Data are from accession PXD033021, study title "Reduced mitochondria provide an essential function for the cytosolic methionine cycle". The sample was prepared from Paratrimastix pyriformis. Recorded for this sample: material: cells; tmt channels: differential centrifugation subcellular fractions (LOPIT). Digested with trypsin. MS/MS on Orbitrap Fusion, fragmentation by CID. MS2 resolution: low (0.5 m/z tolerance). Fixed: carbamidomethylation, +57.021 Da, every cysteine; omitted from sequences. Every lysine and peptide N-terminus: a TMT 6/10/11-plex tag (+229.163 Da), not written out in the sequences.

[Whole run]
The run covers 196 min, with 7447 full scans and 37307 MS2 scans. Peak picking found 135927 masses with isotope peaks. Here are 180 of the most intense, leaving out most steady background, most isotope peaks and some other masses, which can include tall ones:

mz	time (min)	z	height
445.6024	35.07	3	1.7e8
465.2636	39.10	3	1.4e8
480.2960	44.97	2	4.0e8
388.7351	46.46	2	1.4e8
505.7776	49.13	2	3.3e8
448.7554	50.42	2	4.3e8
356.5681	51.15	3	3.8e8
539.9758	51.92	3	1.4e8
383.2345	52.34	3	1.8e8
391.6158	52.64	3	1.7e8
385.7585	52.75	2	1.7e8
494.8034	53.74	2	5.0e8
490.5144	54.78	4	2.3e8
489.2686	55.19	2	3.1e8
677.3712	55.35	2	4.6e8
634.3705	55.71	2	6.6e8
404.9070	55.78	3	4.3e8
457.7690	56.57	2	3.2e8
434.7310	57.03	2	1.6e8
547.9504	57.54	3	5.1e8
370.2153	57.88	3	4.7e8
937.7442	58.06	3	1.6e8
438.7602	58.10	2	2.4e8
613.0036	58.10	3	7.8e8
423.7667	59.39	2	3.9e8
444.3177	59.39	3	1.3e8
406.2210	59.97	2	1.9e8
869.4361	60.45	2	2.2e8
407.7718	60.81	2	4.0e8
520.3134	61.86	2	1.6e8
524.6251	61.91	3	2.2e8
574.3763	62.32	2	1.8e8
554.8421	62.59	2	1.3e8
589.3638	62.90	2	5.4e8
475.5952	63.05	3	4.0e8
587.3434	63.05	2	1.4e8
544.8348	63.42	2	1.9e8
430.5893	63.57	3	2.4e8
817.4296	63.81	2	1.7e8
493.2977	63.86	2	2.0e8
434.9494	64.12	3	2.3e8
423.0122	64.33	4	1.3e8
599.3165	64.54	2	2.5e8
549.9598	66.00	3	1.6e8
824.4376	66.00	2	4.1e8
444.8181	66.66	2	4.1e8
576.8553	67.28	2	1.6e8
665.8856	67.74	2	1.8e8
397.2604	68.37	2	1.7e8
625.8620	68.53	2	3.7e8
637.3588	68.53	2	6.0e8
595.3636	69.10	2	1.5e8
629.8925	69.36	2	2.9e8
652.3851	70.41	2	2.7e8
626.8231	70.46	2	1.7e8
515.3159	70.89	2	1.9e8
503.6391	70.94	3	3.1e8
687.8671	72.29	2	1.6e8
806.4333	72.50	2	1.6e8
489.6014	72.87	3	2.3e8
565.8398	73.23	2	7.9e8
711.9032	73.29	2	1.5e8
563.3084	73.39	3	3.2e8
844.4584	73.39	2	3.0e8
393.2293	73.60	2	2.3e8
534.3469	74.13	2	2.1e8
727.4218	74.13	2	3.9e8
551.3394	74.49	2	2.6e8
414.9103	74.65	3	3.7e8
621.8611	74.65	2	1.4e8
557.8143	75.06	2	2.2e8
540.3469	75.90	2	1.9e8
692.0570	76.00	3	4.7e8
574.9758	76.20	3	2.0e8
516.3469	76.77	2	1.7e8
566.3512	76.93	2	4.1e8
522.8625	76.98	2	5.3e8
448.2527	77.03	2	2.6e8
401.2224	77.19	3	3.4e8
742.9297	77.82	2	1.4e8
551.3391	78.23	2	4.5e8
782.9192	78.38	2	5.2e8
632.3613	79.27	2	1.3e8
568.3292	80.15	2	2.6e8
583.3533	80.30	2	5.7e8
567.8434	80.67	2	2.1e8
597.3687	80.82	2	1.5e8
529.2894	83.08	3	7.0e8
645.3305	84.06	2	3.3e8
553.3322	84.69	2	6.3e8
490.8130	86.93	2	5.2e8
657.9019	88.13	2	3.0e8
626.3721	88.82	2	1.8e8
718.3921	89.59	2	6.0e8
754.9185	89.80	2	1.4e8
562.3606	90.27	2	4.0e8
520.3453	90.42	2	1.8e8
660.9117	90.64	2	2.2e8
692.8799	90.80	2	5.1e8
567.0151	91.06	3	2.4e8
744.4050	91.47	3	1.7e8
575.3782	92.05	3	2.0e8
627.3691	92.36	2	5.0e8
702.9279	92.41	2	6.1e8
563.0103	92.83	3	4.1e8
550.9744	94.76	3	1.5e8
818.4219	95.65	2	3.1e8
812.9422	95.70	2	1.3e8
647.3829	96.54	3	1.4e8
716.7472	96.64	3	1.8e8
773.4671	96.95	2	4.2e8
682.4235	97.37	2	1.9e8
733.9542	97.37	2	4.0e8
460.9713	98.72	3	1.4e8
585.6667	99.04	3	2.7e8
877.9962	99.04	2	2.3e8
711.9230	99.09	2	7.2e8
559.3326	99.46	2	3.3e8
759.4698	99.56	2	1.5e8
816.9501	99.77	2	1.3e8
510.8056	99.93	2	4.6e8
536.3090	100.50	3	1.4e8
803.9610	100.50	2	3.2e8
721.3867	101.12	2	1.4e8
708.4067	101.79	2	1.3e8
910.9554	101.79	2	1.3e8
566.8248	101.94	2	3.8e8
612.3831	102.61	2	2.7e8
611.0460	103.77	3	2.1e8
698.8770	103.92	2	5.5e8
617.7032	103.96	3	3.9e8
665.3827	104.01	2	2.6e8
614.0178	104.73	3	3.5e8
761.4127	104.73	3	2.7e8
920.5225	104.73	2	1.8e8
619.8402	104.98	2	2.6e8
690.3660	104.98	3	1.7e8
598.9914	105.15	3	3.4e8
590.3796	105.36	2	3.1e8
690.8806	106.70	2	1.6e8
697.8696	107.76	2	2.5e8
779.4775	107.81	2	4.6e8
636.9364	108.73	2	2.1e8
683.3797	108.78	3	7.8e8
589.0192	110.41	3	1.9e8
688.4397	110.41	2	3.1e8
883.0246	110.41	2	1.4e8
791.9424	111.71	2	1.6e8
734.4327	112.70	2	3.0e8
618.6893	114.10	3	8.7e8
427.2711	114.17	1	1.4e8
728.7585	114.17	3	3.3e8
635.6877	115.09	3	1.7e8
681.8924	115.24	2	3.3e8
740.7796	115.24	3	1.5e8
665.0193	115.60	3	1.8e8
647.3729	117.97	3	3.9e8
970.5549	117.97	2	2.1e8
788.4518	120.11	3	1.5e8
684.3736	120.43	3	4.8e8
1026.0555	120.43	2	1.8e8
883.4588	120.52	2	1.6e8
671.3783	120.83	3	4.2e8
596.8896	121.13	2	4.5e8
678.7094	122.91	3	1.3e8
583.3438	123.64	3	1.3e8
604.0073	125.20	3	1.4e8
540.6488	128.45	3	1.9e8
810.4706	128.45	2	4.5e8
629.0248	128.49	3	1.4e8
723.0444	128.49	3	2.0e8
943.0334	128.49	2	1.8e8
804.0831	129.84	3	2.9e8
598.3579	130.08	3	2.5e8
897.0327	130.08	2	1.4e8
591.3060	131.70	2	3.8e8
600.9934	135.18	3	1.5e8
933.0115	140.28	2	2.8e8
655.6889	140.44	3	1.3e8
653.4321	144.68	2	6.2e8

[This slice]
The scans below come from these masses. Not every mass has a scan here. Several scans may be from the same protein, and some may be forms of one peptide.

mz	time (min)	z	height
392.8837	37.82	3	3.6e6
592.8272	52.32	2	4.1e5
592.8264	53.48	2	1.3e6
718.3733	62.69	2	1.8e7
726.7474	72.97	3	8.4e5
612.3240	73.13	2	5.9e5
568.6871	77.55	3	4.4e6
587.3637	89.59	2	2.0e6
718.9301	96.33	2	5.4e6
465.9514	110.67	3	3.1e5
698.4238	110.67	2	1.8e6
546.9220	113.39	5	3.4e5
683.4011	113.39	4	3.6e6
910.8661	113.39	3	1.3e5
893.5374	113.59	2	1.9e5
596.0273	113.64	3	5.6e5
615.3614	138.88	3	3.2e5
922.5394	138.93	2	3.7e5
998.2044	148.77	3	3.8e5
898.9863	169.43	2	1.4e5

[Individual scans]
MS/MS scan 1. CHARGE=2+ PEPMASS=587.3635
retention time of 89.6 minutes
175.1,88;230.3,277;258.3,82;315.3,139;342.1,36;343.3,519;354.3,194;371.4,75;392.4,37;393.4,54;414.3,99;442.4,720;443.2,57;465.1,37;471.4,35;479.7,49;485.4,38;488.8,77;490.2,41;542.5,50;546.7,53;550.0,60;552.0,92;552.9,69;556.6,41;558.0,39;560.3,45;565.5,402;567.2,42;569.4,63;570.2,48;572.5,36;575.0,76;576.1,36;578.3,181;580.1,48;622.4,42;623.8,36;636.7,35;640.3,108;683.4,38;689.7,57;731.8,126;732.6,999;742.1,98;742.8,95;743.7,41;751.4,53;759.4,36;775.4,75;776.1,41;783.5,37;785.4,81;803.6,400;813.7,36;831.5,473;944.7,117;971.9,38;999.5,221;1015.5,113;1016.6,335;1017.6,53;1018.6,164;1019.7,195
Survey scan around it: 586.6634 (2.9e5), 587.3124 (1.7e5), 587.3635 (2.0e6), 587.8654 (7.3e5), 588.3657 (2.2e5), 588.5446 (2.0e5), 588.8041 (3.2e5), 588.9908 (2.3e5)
Potential peptides: {"LVPTYPVR": "65%"}
Ion assignments: {"y6": 732.6, "b2": 442.4, "b1": 343.3, "y7": 831.5, "b5": 803.6, "b7": 999.5, "y3-NH3": 354.3, "precursor-H2O^2+": 578.3, "a1": 315.3, "b4": 640.3, "a2": 414.3, "y1": 175.1, "b5-H2O": 785.4, "y3": 371.4, "b2 M+1": 443.2, "b4-H2O": 622.4}

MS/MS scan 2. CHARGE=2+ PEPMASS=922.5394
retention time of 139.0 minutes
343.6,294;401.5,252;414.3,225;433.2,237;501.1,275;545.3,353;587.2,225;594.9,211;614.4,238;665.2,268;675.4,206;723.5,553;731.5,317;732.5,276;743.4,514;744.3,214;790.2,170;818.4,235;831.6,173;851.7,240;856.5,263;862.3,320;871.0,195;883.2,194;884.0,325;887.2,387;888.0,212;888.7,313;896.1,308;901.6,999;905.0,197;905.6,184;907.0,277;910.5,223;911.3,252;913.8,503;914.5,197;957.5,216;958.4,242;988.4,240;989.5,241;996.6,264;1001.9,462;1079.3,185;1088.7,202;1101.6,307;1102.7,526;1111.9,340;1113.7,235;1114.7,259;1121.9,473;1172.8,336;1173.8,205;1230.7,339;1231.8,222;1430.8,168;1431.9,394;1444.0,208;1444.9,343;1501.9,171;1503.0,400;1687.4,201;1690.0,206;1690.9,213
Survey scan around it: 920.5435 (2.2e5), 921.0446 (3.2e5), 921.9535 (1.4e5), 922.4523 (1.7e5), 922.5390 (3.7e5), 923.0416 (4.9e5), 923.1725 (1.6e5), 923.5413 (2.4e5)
Potential peptides: {"LASLELTGVGSADLLR": "99%"}
Ion assignments: {"b5": 743.4, "precursor-H2O^2+": 913.8, "y9": 887.2, "y12": 1230.7, "y7": 731.5, "y11": 1101.6, "b3": 501.1, "b8-H2O": 996.6, "b6": 856.5, "y3": 401.5, "y10": 988.4, "b4": 614.4, "b9": 1113.7, "y5": 587.2, "b2": 414.3, "y12 M+1": 1231.8, "b7": 957.5, "b5 M+1": 744.3, "y9 M+1": 888.0, "b13": 1444.0, "y15": 1501.9, "y14": 1430.8}

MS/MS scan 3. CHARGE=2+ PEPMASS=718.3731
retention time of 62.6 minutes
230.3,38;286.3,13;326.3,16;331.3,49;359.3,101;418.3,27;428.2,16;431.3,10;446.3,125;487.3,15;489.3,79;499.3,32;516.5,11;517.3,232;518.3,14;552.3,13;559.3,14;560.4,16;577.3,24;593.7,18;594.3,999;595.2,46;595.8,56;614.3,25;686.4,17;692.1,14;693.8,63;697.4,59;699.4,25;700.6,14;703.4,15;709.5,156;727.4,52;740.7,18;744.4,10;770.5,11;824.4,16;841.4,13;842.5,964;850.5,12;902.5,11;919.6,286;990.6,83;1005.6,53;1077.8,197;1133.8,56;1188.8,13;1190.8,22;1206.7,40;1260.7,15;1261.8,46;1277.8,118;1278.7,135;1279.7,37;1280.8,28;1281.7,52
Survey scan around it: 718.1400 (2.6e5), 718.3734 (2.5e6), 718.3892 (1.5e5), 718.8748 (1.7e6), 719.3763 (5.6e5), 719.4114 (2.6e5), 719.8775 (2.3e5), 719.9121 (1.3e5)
Potential peptides: {"ESAPIDYQGAR": "99%"}
Ion assignments: {"y5": 594.3, "b6": 842.5, "y8": 919.6, "b3": 517.3, "y10": 1077.8, "b2": 446.3, "b1": 359.3, "y9": 990.6, "a3": 489.3, "b8": 1133.8, "b7": 1005.6, "b5": 727.4, "a1": 331.3, "y5 M+1": 595.2, "b10": 1261.8, "b3-H2O": 499.3, "a2": 418.3, "b4": 614.3, "a5": 699.4, "y5-NH3": 577.3, "b9": 1190.8, "b3 M+1": 518.3}

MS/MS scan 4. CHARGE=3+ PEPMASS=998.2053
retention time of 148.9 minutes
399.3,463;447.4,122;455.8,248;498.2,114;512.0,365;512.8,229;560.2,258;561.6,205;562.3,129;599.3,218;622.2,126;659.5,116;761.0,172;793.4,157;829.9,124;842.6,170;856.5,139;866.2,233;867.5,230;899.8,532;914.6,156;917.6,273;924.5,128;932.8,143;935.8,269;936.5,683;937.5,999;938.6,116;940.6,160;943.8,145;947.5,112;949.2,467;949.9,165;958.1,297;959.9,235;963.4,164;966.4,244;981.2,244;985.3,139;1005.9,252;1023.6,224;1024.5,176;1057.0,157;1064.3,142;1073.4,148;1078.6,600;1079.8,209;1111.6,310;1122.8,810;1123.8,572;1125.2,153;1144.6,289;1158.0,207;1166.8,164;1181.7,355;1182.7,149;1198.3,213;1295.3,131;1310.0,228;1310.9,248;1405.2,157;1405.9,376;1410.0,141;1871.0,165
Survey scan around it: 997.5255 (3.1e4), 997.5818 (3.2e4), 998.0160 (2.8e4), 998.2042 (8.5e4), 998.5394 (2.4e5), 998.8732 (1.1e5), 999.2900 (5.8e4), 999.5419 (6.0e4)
Potential peptides: {"TTLHDLLVPDWYGSSPDPAVTPLIR": "99%"}
Ion assignments: {"b8": 1122.8, "y10": 1078.6, "b8 M+1": 1123.8, "b15-H2O^2+": 949.2, "b5^2+": 399.3, "b7^2+": 512.0, "b15^2+": 958.1, "y17^2+": 935.8, "b6^2+": 455.8, "y9": 981.2, "y8": 866.2, "b7": 1023.6, "y5": 599.3, "y10 M+1": 1079.8, "b7 M+1": 1024.5, "b11^2+": 761.0, "b12^2+": 842.6, "y17": 1871.0, "y9-H2O": 963.4, "b14^2+": 914.6, "b17^2+": 1064.3, "b24^2+": 1410.0, "y18^2+": 985.3, "y15^2+": 829.9, "y4": 498.2}

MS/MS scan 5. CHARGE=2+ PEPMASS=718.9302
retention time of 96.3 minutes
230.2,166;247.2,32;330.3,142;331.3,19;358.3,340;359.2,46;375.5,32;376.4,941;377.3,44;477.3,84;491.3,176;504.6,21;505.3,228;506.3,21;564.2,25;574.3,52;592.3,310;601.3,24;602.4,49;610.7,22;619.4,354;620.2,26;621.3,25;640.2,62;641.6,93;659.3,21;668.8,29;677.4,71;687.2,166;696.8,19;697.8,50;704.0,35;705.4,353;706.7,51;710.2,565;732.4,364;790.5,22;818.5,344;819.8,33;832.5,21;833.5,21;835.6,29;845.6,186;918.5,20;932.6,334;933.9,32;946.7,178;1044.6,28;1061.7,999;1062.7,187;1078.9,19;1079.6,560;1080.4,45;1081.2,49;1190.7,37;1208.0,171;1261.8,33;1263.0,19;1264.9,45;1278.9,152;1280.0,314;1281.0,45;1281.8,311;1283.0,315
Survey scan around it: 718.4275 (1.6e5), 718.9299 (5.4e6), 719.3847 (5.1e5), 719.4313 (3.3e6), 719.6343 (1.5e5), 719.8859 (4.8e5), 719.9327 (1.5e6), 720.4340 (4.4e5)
Potential peptides: {"QFSIIQDK": "99%"}
Ion assignments: {"b7": 1061.7, "y1": 376.4, "precursor-H2O^2+": 710.2, "y7": 1079.6, "y4": 732.4, "y3": 619.4, "b4": 705.4, "b5": 818.5, "b1": 358.3, "y6": 932.6, "b3": 592.3, "b2": 505.3, "b7 M+1": 1062.7, "y5": 845.6, "b6": 946.7, "y2": 491.3, "a1": 330.3, "a2": 477.3, "a4": 677.4, "b3-H2O": 574.3, "y3-NH3": 602.4, "y1 M+1": 377.3, "b7-NH3": 1044.6, "y3 M+1": 620.2, "a5": 790.5, "b2 M+1": 506.3}

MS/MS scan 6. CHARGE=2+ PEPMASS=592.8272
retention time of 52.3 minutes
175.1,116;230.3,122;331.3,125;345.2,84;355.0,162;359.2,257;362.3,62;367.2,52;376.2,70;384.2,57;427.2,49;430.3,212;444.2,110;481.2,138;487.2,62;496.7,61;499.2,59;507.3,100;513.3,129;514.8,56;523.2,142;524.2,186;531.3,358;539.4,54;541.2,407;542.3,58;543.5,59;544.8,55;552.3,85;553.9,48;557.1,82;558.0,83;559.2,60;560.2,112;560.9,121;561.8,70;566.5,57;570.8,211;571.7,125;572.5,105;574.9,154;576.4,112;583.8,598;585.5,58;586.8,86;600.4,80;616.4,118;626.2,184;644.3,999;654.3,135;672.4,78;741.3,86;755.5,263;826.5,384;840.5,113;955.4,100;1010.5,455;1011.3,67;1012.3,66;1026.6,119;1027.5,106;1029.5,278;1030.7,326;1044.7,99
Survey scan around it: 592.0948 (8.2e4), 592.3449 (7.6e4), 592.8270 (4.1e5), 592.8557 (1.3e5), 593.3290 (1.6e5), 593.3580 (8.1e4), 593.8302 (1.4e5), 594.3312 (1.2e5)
Potential peptides: {"EATLPPGDR": "99%"}
Ion assignments: {"b4": 644.3, "precursor-H2O^2+": 583.8, "b8": 1010.5, "y5": 541.2, "y8": 826.5, "b3": 531.3, "y7": 755.5, "b1": 359.2, "b2": 430.3, "y6": 654.3, "b3-H2O": 513.3, "a1": 331.3, "a4": 616.4, "y1": 175.1, "y4": 444.2, "b5": 741.3, "y5 M+1": 542.3, "y4-NH3": 427.2}

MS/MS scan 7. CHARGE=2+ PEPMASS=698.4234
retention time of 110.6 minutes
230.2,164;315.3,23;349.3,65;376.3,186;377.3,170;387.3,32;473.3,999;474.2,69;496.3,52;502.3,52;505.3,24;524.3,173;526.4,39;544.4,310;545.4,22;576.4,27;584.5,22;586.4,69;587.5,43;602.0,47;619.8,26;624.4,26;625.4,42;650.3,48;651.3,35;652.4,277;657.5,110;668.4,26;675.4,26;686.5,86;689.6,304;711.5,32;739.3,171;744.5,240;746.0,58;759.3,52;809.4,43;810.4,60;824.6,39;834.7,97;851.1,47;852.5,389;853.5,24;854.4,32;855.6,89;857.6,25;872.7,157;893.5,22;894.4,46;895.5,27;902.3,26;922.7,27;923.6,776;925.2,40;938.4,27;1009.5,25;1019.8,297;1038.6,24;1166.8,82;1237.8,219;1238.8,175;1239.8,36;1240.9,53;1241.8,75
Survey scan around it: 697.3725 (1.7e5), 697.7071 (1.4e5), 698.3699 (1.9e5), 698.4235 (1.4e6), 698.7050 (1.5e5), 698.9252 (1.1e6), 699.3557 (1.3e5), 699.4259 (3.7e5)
Potential peptides: {"FFQSLAPK": "99%"}
Ion assignments: {"y2": 473.3, "b6": 923.6, "b5": 852.5, "y3": 544.4, "precursor-H2O^2+": 689.6, "b3": 652.4, "y5": 744.5, "y1": 376.3, "b2": 524.3, "b4": 739.3, "b1": 377.3, "y6": 872.7, "y4": 657.5, "y6-NH3": 855.6, "y2 M+1": 474.2, "a1": 349.3, "a2": 496.3, "y3-H2O": 526.4, "y6-H2O": 854.4, "a3": 624.4, "b5 M+1": 853.5, "y3 M+1": 545.4}

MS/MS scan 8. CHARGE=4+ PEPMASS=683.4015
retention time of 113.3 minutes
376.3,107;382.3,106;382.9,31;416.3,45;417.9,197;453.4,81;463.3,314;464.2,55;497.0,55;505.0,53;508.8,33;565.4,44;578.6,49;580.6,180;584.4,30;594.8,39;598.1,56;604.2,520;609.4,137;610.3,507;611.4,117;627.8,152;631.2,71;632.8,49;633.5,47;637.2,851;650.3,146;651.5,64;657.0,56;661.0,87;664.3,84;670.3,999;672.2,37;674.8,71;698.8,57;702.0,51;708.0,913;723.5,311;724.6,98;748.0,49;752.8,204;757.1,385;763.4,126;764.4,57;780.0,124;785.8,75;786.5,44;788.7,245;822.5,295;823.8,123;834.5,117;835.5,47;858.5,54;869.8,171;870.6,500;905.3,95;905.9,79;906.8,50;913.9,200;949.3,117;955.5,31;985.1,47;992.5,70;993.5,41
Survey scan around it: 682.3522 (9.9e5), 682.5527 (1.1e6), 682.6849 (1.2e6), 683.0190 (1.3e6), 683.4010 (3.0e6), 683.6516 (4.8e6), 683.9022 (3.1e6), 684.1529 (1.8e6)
Potential peptides: {"ADSFLAASPEKPHVVLFSK": "99%"}
Ion assignments: {"b15^3+": 670.3, "b16^3+": 708.0, "b14^3+": 637.2, "b13^3+": 604.2, "y3": 610.3, "y9^2+": 757.1, "y2": 463.3, "y4": 723.5, "y5": 822.5, "b11^2+": 788.7, "y12^2+": 913.9, "y11^3+": 580.6, "b4": 650.3, "b5": 763.4, "y3 M+1": 611.4, "y13^2+": 949.3, "b6": 834.5, "y1": 376.3, "y4 M+1": 724.6, "b7^2+": 453.4, "b8": 992.5, "b4 M+1": 651.5, "b5 M+1": 764.4, "y2 M+1": 464.2, "b6 M+1": 835.5, "b2": 416.3, "b8 M+1": 993.5}

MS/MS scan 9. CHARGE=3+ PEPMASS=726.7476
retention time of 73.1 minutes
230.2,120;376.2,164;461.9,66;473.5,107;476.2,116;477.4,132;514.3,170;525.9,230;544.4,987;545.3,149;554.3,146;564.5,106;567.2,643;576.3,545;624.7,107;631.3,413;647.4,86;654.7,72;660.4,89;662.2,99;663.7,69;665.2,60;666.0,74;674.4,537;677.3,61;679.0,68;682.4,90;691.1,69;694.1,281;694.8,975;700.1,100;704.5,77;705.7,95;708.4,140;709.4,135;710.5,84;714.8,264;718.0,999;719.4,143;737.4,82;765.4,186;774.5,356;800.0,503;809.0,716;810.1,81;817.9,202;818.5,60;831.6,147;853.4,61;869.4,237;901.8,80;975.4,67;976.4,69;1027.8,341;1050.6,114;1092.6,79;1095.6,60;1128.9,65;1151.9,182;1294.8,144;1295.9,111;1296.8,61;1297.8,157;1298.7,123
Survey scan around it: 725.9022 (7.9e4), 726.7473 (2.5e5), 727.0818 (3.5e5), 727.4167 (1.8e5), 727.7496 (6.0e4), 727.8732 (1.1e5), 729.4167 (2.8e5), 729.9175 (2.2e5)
Potential peptides: {"EHQLGGAQTPVLSSPAK": "99%"}
Ion assignments: {"y3": 544.4, "b14-H2O^2+": 809.0, "b9-H2O^2+": 567.2, "b9^2+": 576.3, "b11^2+": 674.4, "y4": 631.3, "b13^2+": 774.5, "y8": 1027.8, "b8^2+": 525.9, "b14^2+": 817.9, "b13-H2O^2+": 765.4, "y8^2+": 514.3, "y1": 376.2, "y3 M+1": 545.3, "y6": 831.6, "b4-H2O": 719.4, "b8": 1050.6, "b4": 737.4, "b7^2+": 461.9, "y9": 1128.9}

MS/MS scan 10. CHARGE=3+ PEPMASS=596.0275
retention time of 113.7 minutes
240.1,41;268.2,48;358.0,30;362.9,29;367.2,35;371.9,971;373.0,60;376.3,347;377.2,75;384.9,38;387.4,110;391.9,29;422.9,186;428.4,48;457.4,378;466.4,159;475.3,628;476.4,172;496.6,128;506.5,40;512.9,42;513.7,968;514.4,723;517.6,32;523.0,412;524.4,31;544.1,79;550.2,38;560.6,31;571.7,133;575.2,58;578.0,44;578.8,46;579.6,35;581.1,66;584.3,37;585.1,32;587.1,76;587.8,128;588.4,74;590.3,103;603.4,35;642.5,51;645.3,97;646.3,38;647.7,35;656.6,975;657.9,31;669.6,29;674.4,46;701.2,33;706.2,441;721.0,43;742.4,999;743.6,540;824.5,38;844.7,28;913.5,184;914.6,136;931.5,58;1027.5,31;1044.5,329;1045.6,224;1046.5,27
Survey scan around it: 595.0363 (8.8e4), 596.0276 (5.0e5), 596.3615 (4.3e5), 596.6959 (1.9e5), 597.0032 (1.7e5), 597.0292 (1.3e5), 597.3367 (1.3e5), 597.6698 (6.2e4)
Potential peptides: {"QMANVASLPGIVK": "99%"}
Ion assignments: {"y5": 742.4, "b11^2+": 656.6, "y5^2+": 371.9, "b8-H2O^2+": 513.7, "y2": 475.3, "y5 M+1": 743.6, "b12^2+": 706.2, "b8^2+": 523.0, "b7-H2O^2+ or y2-H2O": 457.4, "y1": 376.3, "b8": 1044.5, "b8 M+1": 1045.6, "b6^2+": 422.9, "b7-H2O": 913.5, "y2 M+1": 476.4, "b7^2+": 466.4, "b7-H2O M+1": 914.6, "b9^2+": 571.7, "b5^2+": 387.4, "precursor-H2O^3+": 590.3, "y4": 645.3, "y1 M+1": 377.2, "y3": 588.4, "b7": 931.5, "y6^2+": 428.4, "b4": 674.4, "b8-NH3": 1027.5}

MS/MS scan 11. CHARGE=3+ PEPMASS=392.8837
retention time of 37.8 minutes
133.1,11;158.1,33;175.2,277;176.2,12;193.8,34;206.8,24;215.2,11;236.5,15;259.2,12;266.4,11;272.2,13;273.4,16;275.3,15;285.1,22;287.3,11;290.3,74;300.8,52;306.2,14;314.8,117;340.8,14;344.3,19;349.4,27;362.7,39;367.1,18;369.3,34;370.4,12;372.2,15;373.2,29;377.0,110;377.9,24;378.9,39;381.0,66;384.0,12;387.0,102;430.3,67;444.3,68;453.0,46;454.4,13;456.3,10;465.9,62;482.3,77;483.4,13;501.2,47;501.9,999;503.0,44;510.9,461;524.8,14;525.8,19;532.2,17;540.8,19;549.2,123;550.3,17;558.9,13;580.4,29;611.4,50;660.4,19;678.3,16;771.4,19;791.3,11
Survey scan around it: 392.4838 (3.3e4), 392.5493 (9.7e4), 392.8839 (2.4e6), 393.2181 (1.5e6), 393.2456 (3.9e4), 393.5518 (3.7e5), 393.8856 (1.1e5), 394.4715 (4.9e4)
Potential peptides: {"RLECVDR": "90%"}
Ion assignments: {"b6^2+": 501.9, "y1": 175.2, "y4": 549.2, "b3^2+": 314.8, "precursor-H2O^3+": 387.0, "b2-NH3": 482.3, "y2": 290.3, "b5^2+": 444.3, "b3-NH3": 611.4, "b1^2+": 193.8, "y1-NH3": 158.1, "y4 M+1": 550.3, "b2-NH3 M+1": 483.4}

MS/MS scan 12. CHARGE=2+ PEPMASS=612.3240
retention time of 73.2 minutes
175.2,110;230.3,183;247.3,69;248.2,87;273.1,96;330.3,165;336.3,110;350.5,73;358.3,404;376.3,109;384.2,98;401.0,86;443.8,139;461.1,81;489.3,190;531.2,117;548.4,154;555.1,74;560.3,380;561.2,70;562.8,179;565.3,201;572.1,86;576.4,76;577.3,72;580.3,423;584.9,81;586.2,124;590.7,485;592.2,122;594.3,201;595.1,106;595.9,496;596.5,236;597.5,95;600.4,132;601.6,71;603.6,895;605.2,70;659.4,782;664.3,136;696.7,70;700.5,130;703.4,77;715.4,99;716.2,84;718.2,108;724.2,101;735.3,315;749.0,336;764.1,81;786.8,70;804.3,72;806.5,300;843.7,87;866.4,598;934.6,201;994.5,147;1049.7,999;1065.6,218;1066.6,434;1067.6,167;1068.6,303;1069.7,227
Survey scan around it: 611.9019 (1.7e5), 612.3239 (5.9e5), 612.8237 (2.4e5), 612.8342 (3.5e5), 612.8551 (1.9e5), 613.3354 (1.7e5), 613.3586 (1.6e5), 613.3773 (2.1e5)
Potential peptides: {"QMAVFQDR": "99%"}
Ion assignments: {"b7": 1049.7, "precursor-H2O^2+": 603.6, "b4": 659.4, "y7": 866.4, "b1": 358.3, "b3": 560.3, "y6": 735.3, "b5": 806.5, "y4": 565.3, "b6": 934.6, "b2": 489.3, "a1": 330.3, "y5": 664.3, "y1": 175.2, "b3 M+1": 561.2}

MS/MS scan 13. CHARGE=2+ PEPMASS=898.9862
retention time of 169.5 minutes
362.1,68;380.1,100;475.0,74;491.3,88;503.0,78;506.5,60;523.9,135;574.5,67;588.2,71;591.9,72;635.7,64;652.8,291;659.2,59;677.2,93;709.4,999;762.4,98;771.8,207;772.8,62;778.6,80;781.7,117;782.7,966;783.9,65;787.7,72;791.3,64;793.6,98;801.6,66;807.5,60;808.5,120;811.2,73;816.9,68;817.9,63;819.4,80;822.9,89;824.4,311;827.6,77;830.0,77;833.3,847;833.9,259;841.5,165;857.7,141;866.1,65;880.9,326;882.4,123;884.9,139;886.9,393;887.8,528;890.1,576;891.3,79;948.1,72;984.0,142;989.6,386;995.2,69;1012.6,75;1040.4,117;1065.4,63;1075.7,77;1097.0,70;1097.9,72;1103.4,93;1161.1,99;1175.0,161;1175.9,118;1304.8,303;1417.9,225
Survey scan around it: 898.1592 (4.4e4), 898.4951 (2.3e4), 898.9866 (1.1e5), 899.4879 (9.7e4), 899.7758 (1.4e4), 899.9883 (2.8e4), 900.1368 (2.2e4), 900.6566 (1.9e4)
Potential peptides: {"AGIYQQVGEELFTL": "90%"}
Ion assignments: {"precursor-H2O^2+": 890.1, "b7": 989.6, "b10": 1304.8, "b11": 1417.9, "y7": 808.5, "y3": 380.1, "b5": 762.4}

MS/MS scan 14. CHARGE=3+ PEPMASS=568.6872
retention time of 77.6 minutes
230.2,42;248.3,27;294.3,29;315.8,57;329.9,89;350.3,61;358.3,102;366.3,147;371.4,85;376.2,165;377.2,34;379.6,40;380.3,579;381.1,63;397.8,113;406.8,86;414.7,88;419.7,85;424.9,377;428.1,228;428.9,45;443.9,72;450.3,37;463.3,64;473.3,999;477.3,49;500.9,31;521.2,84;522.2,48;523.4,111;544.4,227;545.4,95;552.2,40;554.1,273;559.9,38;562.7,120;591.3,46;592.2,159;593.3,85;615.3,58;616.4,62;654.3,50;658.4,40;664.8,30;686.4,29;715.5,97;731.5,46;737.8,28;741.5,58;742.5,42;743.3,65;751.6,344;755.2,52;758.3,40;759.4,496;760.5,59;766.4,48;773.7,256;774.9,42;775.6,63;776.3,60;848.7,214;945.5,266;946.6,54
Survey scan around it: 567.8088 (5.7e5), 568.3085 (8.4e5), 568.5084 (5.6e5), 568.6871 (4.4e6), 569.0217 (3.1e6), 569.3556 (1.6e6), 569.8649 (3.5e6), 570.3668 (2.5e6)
Potential peptides: {"KATPPPMFK": "99%"}
Ion assignments: {"y6^2+": 473.3, "b3^2+": 380.3, "b3": 759.4, "y5^2+": 424.9, "y4": 751.6, "y6": 945.5, "y5": 848.7, "y1 or y4^2+": 376.2, "precursor-H2O^3+": 562.7, "y2": 523.4, "y1-H2O": 358.3, "b2^2+": 329.9, "b3 M+1": 760.5, "b3-H2O": 741.5, "y6 M+1": 946.6, "y3": 654.3, "b5^2+": 477.3, "a3": 731.5, "b2": 658.4}

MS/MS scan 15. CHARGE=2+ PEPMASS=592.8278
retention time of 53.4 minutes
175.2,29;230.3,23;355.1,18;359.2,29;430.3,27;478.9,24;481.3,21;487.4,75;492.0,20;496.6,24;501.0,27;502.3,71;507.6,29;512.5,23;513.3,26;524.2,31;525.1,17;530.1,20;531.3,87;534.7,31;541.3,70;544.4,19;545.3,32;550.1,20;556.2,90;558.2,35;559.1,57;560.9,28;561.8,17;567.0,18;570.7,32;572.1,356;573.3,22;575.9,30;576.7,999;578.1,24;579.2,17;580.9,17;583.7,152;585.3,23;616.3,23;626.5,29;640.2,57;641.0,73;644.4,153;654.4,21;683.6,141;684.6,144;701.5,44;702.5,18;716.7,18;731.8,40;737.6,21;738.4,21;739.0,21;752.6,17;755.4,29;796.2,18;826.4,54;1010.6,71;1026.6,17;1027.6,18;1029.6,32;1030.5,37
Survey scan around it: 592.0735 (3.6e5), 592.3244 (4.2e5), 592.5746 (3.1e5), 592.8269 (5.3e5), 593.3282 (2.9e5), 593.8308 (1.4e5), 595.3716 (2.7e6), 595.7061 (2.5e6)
Same precursor as scan 6. Recurring here: that scan's b3, b4, b8, y1, y5, y6, y7 and y8.
Potential peptides: {"EATLPPGDR": "98%"}
Ion assignments: {"b4": 644.4, "precursor-H2O^2+": 583.7, "b3": 531.3, "b8": 1010.6, "y5": 541.3, "y8": 826.4, "y5-NH3": 524.2, "y1": 175.2, "b1": 359.2, "y7": 755.4, "b2": 430.3, "b3-H2O": 513.3, "a4": 616.3, "y6": 654.4}

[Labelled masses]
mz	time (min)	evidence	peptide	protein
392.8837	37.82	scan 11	RLECVDR	non-specific serine/threonine protein kinase (A0ABQ8UD33)
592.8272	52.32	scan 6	EATLPPGDR	Uncharacterized protein (A0ABQ8UMQ0)
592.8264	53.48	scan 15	EATLPPGDR	Uncharacterized protein (A0ABQ8UMQ0)
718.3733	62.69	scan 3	ESAPIDYQGAR	PDI protein A prpA (A0ABQ8UHW5)
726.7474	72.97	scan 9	EHQLGGAQTPVLSSPAK	PDI protein A prpA (A0ABQ8UHW5)
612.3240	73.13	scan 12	QMAVFQDR	Uncharacterized protein (A0ABQ8US92)
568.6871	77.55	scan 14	KATPPPMFK	PDI protein A prpA (A0ABQ8UHW5)
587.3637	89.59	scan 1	LVPTYPVR (uncertain)	Uncharacterized protein (A0ABQ8US92), if the peptide is right
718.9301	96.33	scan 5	QFSIIQDK	non-specific serine/threonine protein kinase (A0ABQ8UD33)
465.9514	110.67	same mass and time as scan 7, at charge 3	FFQSLAPK	PDI protein A prpA (A0ABQ8UHW5)
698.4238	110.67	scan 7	FFQSLAPK	PDI protein A prpA (A0ABQ8UHW5)
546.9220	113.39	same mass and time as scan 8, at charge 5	ADSFLAASPEKPHVVLFSK	PDI protein A prpA (A0ABQ8UHW5)
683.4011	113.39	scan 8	ADSFLAASPEKPHVVLFSK	PDI protein A prpA (A0ABQ8UHW5)
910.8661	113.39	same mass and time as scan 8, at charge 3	ADSFLAASPEKPHVVLFSK	PDI protein A prpA (A0ABQ8UHW5)
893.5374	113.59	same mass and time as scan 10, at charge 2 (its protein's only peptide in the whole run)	QMANVASLPGIVK	RNA-splicing ligase RtcB homolog (A0ABQ8UI47) (rests on one peptide)
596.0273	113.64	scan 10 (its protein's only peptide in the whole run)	QMANVASLPGIVK	RNA-splicing ligase RtcB homolog (A0ABQ8UI47) (rests on one peptide)
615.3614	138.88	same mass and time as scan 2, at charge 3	LASLELTGVGSADLLR	Uncharacterized protein (A0ABQ8UMQ0)
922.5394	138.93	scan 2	LASLELTGVGSADLLR	Uncharacterized protein (A0ABQ8UMQ0)
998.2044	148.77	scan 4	TTLHDLLVPDWYGSSPDPAVTPLIR	Uncharacterized protein (A0ABQ8US92)
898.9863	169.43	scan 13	AGIYQQVGEELFTL	Uncharacterized protein (A0ABQ8US92)

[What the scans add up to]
- Scans 2, 6 and 15: 2 peptides of Uncharacterized protein (PAPYR_3497, A0ABQ8UMQ0). These scans cover residues 13-21 and 161-176 of its 626 residues.
- Scans 3, 7, 8, 9 and 14: 5 peptides of PDI protein A prpA (PAPYR_5356, A0ABQ8UHW5). These scans cover residues 133-143, 154-198 and 263-270 of its 474 residues.
- Scans 4, 12 and 13: 3 peptides of Uncharacterized protein (PAPYR_1154, A0ABQ8US92). These scans cover residues 118-142, 146-159 and 238-245 of its 1037 residues. Scan 1 may belong here too.
- Scans 5 and 11: 2 peptides of non-specific serine/threonine protein kinase (PAPYR_7445, A0ABQ8UD33). These scans cover residues 323-330 and 394-400 of its 1125 residues.